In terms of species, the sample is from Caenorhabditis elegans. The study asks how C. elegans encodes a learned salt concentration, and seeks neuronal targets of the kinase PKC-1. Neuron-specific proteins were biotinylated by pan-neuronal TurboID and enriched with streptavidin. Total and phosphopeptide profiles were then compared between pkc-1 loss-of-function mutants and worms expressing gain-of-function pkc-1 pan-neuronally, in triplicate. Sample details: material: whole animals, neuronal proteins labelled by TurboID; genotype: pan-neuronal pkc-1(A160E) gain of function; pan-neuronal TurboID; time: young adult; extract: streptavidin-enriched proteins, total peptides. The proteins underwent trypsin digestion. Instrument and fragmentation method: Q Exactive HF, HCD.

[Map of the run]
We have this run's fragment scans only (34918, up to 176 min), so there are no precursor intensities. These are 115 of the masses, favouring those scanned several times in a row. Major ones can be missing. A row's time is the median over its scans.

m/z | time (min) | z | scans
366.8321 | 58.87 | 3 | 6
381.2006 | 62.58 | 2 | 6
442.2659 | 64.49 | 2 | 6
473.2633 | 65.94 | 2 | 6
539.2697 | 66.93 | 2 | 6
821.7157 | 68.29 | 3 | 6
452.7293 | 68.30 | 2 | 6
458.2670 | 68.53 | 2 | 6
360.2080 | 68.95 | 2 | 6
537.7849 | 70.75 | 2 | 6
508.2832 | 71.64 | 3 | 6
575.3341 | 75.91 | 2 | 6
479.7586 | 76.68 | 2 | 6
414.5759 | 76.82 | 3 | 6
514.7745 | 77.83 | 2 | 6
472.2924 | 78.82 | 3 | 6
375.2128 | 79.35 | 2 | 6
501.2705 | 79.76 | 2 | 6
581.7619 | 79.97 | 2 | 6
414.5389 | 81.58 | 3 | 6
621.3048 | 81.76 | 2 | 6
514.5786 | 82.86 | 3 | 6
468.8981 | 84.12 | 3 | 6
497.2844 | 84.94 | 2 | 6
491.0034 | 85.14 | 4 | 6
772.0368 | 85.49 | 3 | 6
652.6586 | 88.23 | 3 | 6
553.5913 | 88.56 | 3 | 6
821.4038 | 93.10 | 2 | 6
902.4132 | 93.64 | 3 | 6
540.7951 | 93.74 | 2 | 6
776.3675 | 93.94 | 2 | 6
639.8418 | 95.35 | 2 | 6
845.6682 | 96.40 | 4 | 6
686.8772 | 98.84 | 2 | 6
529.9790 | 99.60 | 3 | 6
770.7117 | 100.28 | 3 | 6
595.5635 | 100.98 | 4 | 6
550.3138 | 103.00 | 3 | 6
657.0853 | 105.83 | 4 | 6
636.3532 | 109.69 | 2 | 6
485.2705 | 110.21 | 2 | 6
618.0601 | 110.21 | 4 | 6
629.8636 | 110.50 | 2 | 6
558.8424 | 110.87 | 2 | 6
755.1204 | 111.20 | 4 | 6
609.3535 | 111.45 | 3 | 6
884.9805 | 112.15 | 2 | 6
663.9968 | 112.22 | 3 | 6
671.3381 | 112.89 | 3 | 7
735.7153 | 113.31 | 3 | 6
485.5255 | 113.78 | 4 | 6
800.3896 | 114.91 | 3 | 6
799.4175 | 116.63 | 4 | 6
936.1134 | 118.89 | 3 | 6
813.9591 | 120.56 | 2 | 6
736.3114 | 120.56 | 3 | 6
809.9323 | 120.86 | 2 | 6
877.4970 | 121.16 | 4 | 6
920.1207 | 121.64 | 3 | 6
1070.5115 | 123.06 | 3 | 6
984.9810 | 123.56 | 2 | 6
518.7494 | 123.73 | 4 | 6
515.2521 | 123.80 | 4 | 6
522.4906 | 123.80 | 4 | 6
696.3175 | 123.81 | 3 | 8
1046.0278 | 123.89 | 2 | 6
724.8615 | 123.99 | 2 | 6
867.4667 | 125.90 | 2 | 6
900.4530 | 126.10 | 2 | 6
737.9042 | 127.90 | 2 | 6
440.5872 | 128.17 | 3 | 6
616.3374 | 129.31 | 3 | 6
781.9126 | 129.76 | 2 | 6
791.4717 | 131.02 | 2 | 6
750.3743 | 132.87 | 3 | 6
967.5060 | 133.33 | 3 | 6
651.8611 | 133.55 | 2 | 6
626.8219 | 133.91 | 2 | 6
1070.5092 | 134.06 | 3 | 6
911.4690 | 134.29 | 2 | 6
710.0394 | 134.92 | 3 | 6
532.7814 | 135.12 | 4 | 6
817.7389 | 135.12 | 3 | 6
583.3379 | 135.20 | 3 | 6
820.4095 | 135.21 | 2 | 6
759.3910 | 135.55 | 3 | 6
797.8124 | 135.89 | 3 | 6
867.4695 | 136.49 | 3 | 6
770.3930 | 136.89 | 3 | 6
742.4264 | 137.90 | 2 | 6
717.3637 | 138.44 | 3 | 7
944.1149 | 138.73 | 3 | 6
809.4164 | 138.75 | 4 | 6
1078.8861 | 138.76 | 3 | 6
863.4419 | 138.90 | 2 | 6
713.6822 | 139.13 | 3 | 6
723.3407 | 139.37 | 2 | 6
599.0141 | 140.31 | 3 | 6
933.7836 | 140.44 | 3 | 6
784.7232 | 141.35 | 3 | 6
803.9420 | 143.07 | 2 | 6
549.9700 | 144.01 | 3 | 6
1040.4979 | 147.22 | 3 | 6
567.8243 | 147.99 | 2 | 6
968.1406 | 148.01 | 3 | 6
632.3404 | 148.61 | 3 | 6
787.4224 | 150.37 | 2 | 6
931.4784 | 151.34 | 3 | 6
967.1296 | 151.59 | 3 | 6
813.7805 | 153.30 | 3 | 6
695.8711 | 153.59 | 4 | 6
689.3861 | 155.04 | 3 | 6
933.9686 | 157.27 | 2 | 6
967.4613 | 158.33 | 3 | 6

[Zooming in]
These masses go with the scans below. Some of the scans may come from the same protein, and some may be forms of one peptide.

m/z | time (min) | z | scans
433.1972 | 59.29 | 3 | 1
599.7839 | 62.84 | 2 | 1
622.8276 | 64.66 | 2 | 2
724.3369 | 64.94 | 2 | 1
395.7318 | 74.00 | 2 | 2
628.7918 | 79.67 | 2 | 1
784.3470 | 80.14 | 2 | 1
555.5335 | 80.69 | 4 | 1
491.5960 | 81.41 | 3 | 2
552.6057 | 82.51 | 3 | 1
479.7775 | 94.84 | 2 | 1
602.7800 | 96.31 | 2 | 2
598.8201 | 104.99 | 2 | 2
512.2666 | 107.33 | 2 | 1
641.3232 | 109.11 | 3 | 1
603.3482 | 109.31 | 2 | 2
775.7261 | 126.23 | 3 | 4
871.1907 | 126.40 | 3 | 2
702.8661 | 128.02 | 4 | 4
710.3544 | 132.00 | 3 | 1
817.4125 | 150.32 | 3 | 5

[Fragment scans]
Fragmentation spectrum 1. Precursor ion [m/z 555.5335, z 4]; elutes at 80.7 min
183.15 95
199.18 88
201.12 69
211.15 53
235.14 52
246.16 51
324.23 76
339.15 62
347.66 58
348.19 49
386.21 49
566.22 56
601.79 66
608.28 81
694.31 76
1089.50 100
Assignments:
mz,ion
183.15,PI-CO internal
201.12,LS internal
211.15,PI internal
324.23,PII internal
339.15,b6-NH3++
347.66,b6++
348.19,y4
601.79,y12++
608.28,y6
694.31,b6
1089.50,y11
Sequence: KSPEHDPIILSGTHVMEGSGK 90%

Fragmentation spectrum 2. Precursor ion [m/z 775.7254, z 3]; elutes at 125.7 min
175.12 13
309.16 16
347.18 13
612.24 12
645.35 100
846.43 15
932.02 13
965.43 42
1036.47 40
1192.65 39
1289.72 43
Assignments:
mz,ion
175.12,y1
309.16,PPN internal
347.18,b3-H2O
645.35,y11++
965.43,b9
1036.47,b10
1192.65,y10
1289.72,y11
Sequence: HINPTGETDAPPNFQTLFGIR 60%

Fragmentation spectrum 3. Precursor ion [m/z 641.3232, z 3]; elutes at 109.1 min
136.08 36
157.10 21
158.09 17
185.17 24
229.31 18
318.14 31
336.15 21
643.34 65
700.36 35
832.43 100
Assignments:
mz,ion
136.08,imm(Y)
157.10,b2
318.14,FST-H2O internal
336.15,FST internal
643.34,y6
700.36,y7
Sequence: GVEYFSTPVELGPNGVEK 60%

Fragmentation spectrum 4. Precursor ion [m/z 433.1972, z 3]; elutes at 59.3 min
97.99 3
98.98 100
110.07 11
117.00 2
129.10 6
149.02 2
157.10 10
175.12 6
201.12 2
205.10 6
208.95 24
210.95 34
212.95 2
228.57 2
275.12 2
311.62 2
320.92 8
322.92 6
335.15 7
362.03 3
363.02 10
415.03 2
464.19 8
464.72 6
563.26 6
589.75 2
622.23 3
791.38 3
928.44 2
Assignments:
mz,ion
110.07,imm(H)
175.12,y1
205.10,a2
311.62,b5++
335.15,y2
464.19,y3
464.72,y7++
563.26,y4
622.23,b5
791.38,y6
928.44,y7
Sequence: TMHHDIVEC(+57.02)R 99%

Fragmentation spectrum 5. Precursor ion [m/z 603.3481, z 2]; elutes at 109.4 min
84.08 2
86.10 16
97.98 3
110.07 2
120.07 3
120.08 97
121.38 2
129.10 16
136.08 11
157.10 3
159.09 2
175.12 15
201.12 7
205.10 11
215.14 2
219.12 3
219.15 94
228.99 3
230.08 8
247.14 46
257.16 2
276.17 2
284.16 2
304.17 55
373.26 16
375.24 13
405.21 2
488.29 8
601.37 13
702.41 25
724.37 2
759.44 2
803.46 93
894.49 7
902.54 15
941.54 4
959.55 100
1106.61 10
Assignments:
mz,ion
86.10,imm(L/I)
120.08,imm(F)
129.10,GV-CO internal
157.10,GV internal
175.12,y1
201.12,VT internal
205.10,FG internal
215.14,TL internal
219.15,a2
247.14,b2
257.16,y2-NH3
276.17,a3
304.17,b3
373.26,y3
488.29,y4
601.37,y5
702.41,y6
803.46,y7
902.54,y8
941.54,y9-H2O
959.55,y9
1106.61,y10
Sequence: VFGVTTLDVVR 99%

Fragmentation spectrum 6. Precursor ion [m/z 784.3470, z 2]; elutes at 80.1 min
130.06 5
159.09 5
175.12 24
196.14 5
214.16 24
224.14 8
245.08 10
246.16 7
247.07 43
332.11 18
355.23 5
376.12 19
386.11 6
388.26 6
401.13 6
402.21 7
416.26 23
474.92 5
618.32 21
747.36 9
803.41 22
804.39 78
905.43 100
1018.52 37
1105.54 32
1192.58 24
Assignments:
mz,ion
175.12,y1
245.08,DE internal
247.07,b2
332.11,DES internal
376.12,b3
416.26,y3
618.32,y5
747.36,y6
804.39,y7
905.43,y8
1018.52,y9
1105.54,y10
1192.58,y11
Sequence: MDESSLTGESDQIR 99%

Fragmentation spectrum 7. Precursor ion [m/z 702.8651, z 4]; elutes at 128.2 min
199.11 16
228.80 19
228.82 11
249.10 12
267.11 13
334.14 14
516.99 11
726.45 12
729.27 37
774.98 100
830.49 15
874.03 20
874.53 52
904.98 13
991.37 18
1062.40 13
Assignments:
mz,ion
199.11,PT internal
249.10,b2-H2O
267.11,b2
334.14,AFD internal
516.99,y14+++
726.45,y13++
729.27,b6
774.98,y14++
874.03,y16++
991.37,b8
1062.40,b9
Sequence: EHMMEAFDAPTPLVEVRPLQLASVK 90%

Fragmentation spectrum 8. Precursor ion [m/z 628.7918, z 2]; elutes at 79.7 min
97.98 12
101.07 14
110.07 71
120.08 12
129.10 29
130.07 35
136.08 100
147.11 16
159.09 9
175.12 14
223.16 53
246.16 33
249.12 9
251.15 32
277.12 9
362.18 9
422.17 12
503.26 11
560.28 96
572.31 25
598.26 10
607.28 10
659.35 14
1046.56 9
Assignments: none
Sequence: no confident match

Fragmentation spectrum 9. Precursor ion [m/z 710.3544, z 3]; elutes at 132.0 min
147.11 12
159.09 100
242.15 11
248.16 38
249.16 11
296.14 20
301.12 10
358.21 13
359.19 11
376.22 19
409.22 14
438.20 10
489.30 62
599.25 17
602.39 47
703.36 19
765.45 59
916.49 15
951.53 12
Assignments:
mz,ion
147.11,y1
159.09,imm(W)
242.15,LQ internal
248.16,y2
301.12,NEG internal
358.21,y3-H2O
359.19,b4
376.22,y3
489.30,y4
602.39,y5
765.45,y6
951.53,y7
Sequence: IGTSNYLENEGWYILQTK 90%

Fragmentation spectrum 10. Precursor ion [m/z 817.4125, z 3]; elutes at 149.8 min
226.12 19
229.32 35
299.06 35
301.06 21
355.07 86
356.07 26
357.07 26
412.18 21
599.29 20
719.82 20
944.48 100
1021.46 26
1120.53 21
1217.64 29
Assignments:
mz,ion
226.12,b2
412.18,b4
944.48,y8
1021.46,b9
1120.53,b10
Sequence: PQGEVSFFEVLTTAPFSHELSK 90%

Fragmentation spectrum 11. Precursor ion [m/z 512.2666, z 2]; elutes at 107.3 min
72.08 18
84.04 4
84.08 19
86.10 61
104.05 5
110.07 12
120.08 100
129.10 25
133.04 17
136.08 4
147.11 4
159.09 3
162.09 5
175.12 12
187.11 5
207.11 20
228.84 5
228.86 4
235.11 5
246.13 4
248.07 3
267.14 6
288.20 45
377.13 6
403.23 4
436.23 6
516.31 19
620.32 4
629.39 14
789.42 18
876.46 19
Assignments:
mz,ion
86.10,imm(L/I)
120.08,imm(F)
133.04,imm(C(cam))
175.12,y1
207.11,a2
235.11,b2
248.07,SC(+57.02) internal
288.20,y2
377.13,b3-H2O
403.23,y3
516.31,y4
629.39,y5
789.42,y6
876.46,y7
Sequence: FSC(+57.02)LLDLR 99%

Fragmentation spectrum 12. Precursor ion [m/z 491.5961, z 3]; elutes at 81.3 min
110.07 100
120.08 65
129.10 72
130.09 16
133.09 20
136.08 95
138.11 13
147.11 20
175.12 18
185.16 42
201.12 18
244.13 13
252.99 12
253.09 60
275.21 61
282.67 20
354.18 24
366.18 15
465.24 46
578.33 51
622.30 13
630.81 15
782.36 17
Assignments:
mz,ion
110.07,imm(H)
129.10,y1-H2O
130.09,y1-NH3
136.08,imm(Y)
138.11,y2++
147.11,y1
185.16,a2
244.13,DK internal
253.09,HD internal
275.21,y2
366.18,HDL internal
465.24,b4
578.33,b5
622.30,y10-NH3++
630.81,y10++
782.36,y6
Sequence: LVHDLLDNYDKK 99%

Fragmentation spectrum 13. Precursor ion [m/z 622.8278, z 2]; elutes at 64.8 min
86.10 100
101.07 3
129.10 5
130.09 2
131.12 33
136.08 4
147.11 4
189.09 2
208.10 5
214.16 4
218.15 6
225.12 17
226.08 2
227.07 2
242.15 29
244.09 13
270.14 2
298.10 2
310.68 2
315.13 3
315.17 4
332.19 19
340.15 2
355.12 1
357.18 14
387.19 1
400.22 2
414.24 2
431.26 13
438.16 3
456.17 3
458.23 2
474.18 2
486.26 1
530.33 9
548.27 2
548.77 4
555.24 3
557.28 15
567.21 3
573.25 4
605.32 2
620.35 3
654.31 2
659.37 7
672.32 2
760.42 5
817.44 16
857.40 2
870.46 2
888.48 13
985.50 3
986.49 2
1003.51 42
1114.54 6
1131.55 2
Assignments:
mz,ion
86.10,imm(L/I)
101.07,imm(Q)
129.10,y1-H2O
130.09,y1-NH3
147.11,y1
214.16,a2
218.15,y2
225.12,b2-NH3
242.15,b2
244.09,QD internal
315.13,QDA internal
315.17,y3-NH3
332.19,y3
340.15,b3-NH3
357.18,b3
387.19,GTEV internal
400.22,y8-H2O++
414.24,y4-NH3
431.26,y4
530.33,y5
557.28,y11-H2O++
659.37,y6
760.42,y7
817.44,y8
888.48,y9
985.50,y10-H2O
986.49,y10-NH3
1003.51,y10
1114.54,y11-NH3
Sequence: IQDAGTEVVNAK 99%

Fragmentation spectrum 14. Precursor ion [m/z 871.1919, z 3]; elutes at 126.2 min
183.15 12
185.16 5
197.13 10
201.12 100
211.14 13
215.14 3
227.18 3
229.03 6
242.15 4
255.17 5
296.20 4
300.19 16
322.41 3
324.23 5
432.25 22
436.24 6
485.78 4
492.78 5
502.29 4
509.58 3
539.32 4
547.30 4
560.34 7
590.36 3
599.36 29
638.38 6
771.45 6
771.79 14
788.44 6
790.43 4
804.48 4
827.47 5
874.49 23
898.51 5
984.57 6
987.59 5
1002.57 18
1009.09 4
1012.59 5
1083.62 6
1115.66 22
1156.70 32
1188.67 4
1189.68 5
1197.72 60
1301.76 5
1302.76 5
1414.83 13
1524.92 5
Assignments:
mz,ion
183.15,IP-CO internal
197.13,VP internal
201.12,b2
211.14,IP internal
215.14,IT internal
227.18,II internal
242.15,AGI internal
296.20,VVP internal
300.19,b3
324.23,IIP internal
432.25,y4
485.78,y9-NH3++
539.32,PLLSQ internal
547.30,PVVGGH internal
560.34,y5
590.36,y11-H2O++
599.36,y11++
638.38,PLLSQV internal
804.48,y24+++
874.49,y8
987.59,y9
1009.09,y20++
1156.70,y23++
1188.67,b13
1189.68,b13 M+1
1197.72,y11
1301.76,b14
1302.76,b14 M+1
1414.83,b15
1524.92,y14
Sequence: TVVPVVGGHAGITIIPLLSQVKPSTK 90%

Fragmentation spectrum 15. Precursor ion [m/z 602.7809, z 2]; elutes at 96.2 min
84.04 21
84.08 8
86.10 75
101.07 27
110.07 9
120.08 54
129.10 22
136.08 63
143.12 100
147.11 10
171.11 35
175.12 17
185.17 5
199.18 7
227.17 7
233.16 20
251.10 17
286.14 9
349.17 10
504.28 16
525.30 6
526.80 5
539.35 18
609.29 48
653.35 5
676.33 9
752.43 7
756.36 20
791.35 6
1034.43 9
Assignments:
mz,ion
84.08,imm(K-NH3)
86.10,imm(L/I)
120.08,imm(F)
129.10,y1-H2O
136.08,imm(Y)
143.12,a2
147.11,y1
171.11,b2
251.10,YS internal
286.14,b3
349.17,y3
609.29,y5
756.36,y6
Sequence: GIDYFPYSDK 99%

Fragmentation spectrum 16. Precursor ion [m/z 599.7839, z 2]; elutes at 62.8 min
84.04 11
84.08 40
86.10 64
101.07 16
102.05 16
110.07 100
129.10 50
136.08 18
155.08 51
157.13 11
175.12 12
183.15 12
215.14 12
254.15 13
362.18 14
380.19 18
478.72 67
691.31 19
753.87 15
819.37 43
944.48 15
Assignments:
mz,ion
84.04,imm(E-H2O)
86.10,imm(L/I)
101.07,imm(Q)
102.05,a1
110.07,imm(H)
175.12,y1
215.14,a2
362.18,b3-H2O
380.19,b3
478.72,y7++
691.31,y5
819.37,y6
Sequence: EIHQDTWNR 99%

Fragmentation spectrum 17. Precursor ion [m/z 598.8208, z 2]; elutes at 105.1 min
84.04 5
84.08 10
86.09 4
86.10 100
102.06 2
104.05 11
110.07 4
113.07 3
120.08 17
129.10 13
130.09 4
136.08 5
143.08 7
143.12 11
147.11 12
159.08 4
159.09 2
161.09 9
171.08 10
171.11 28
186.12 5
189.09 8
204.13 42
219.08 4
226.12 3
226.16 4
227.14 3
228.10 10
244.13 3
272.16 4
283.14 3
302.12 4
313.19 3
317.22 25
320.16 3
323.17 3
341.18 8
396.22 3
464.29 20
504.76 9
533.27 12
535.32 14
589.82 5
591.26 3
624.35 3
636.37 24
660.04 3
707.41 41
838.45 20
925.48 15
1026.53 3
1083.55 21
Assignments:
mz,ion
84.08,imm(K-NH3)
86.10,imm(L/I)
104.05,imm(M)
120.08,imm(F)
129.10,y1-H2O
130.09,y1-NH3
143.12,a2
147.11,y1
159.08,GT internal
161.09,TS-CO internal
171.08,TS-H2O internal
171.11,b2
186.12,y2-H2O
189.09,TS internal
204.13,y2
219.08,SM internal
226.12,ATA-H2O internal
244.13,ATA internal
272.16,b3
317.22,y3
320.16,TAF internal
341.18,b4-H2O
464.29,y4
504.76,y10-H2O++
533.27,y11-H2O++
535.32,y5
589.82,prec-H2O++
636.37,y6
707.41,y7
838.45,y8
925.48,y9
1026.53,y10
1083.55,y11
Sequence: LGTSMATAFLGK 99%

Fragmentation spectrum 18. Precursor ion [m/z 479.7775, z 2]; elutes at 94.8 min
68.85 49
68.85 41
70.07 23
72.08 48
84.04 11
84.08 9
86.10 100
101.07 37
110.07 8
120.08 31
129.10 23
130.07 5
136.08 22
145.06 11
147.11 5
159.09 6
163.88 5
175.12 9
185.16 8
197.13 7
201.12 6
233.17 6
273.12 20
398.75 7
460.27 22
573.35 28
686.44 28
Assignments:
mz,ion
72.08,imm(V)
84.04,imm(Q-NH3)
86.10,imm(L/I)
101.07,imm(Q)
145.06,b2
159.09,imm(W)
175.12,y1
273.12,b3
460.27,y3
573.35,y4
686.44,y5
Sequence: SGQILWVR 99%

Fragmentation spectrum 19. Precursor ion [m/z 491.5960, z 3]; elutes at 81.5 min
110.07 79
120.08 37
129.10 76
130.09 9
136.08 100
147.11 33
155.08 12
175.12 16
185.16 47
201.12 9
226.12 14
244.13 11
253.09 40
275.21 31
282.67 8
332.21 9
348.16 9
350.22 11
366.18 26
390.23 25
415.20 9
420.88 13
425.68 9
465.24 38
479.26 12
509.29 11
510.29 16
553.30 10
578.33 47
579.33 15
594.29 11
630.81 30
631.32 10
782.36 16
The same precursor as scan 12 and at about the same time. Recurring here: that scan's b4, b5, y1, y2, y6 and y10++.
Assignments:
mz,ion
110.07,imm(H)
129.10,y1-H2O
130.09,y1-NH3
136.08,imm(Y)
147.11,y1
185.16,a2
244.13,DK internal
253.09,HD internal
275.21,y2
332.21,b3-H2O
350.22,b3
366.18,HDL internal
390.23,y3
420.88,y10+++
465.24,b4
479.26,HDLL internal
553.30,y4
578.33,b5
630.81,y10++
782.36,y6
Sequence: LVHDLLDNYDKK 99%

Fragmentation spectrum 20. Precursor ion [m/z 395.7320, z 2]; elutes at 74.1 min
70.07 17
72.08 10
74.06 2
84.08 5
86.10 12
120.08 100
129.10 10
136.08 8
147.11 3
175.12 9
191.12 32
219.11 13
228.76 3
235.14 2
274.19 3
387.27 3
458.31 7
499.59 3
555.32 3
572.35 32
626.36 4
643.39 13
Assignments:
mz,ion
72.08,imm(V)
86.10,imm(L/I)
120.08,imm(F)
175.12,y1
191.12,a2
219.11,b2
274.19,y2
387.27,y3
458.31,y4
555.32,y5-NH3
572.35,y5
626.36,y6-NH3
643.39,y6
Sequence: FANALVR 99%

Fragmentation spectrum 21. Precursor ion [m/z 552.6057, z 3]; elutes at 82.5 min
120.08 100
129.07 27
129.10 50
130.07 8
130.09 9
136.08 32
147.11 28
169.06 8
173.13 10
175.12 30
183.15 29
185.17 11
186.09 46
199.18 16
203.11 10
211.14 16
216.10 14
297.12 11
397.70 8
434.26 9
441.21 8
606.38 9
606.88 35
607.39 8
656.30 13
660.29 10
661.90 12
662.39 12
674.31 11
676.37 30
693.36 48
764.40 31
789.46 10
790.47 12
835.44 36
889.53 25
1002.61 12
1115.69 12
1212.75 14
Assignments:
mz,ion
120.08,imm(F)
129.10,y1-H2O
130.09,y1-NH3
147.11,y1
216.10,b2
434.26,y4
441.21,b4-H2O
656.30,b6-H2O
674.31,b6
693.36,y6
764.40,y7
835.44,y8
Sequence: SQKDNTFAAMQSSIK 99%

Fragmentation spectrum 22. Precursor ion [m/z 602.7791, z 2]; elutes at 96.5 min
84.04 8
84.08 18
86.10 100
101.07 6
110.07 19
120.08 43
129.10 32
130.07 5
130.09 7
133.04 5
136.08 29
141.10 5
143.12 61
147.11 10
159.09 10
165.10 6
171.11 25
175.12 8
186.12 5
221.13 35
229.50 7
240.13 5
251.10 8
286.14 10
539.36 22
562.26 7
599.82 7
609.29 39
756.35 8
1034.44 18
The same precursor as scan 15 and at about the same time. Shared peaks include that scan's b2, b3, y1, y5 and y6.
Assignments:
mz,ion
84.08,imm(K-NH3)
86.10,imm(L/I)
120.08,imm(F)
129.10,y1-H2O
130.09,y1-NH3
136.08,imm(Y)
143.12,a2
147.11,y1
171.11,b2
251.10,YS internal
286.14,b3
609.29,y5
756.35,y6
1034.44,y8
Sequence: GIDYFPYSDK 99%

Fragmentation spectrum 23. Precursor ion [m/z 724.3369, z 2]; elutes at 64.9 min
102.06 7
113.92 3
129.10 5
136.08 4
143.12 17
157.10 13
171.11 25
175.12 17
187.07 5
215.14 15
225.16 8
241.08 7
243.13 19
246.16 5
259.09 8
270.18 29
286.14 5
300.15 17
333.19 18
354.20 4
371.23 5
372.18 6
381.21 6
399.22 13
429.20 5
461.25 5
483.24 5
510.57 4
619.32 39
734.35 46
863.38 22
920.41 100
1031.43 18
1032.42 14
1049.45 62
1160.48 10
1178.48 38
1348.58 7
Assignments:
mz,ion
102.06,imm(E)
129.10,a2
143.12,GL-CO internal
157.10,b2
171.11,GL internal
175.12,y1
187.07,EG internal
215.14,LE-CO internal
241.08,EE-H2O internal
243.13,LE internal
246.16,y2
259.09,EE internal
270.18,b3
300.15,GLE internal
333.19,y3
371.23,a4
372.18,LEE internal
381.21,b4-H2O
399.22,b4
429.20,GLEE internal
461.25,y4
619.32,y6
734.35,y7
863.38,y8
920.41,y9
1031.43,y10-H2O
1032.42,y10-NH3
1049.45,y10
1160.48,y11-H2O
1178.48,y11
1348.58,y13
Sequence: VGLEEGEDGTQSAR 99%

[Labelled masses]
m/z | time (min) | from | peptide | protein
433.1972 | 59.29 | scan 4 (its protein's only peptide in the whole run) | TMHHDIVEC(+57.02)R | col-119 (rests on one peptide)
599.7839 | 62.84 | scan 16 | EIHQDTWNR | col-140
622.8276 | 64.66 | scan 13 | IQDAGTEVVNAK | mdh-2
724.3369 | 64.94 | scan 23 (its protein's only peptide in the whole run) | VGLEEGEDGTQSAR | ptrn-1 (rests on one peptide)
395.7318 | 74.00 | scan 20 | FANALVR | mdh-2
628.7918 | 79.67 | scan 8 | no label | -
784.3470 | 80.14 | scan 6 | MDESSLTGESDQIR | mca-3
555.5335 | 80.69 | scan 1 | KSPEHDPIILSGTHVMEGSGK | mca-3
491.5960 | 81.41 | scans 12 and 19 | LVHDLLDNYDKK | des-2
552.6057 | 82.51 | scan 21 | SQKDNTFAAMQSSIK | des-2
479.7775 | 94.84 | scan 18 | SGQILWVR | mca-3
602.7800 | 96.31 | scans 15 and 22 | GIDYFPYSDK | des-2
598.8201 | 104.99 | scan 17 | LGTSMATAFLGK | sucl-1
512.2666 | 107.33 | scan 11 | FSC(+57.02)LLDLR | des-2
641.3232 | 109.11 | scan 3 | GVEYFSTPVELGPNGVEK (uncertain) | mdh-2, if the peptide is right
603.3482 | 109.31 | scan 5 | VFGVTTLDVVR | mdh-2
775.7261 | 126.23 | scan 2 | HINPTGETDAPPNFQTLFGIR (uncertain) | col-140, if the peptide is right
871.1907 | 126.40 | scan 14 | TVVPVVGGHAGITIIPLLSQVKPSTK | mdh-2
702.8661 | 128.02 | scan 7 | EHMMEAFDAPTPLVEVRPLQLASVK | des-2
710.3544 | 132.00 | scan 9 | IGTSNYLENEGWYILQTK | des-2
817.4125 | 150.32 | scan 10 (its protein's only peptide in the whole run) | PQGEVSFFEVLTTAPFSHELSK | elo-6 (rests on one peptide)

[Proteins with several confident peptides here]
- Scans 1, 6 and 18: 3 peptides of Calcium-transporting ATPase (mca-3, Q95XP5). These scans cover residues 208-242 and 1065-1072 of its 1234 residues.
- Scans 5, 13, 14 and 20: 4 peptides of Malate dehydrogenase, mitochondrial (mdh-2, O02640). These scans cover residues 170-180, 196-221, 234-245 and 262-268 of its 341 residues. Scan 3 may belong here too.
- Scans 7, 9, 11, 12, 15, 19, 21 and 22: 6 peptides of Acetylcholine receptor subunit alpha-type des-2 (des-2, O76554). These scans cover residues 29-40, 154-161, 183-210, 365-389 and 481-495 of its 548 residues.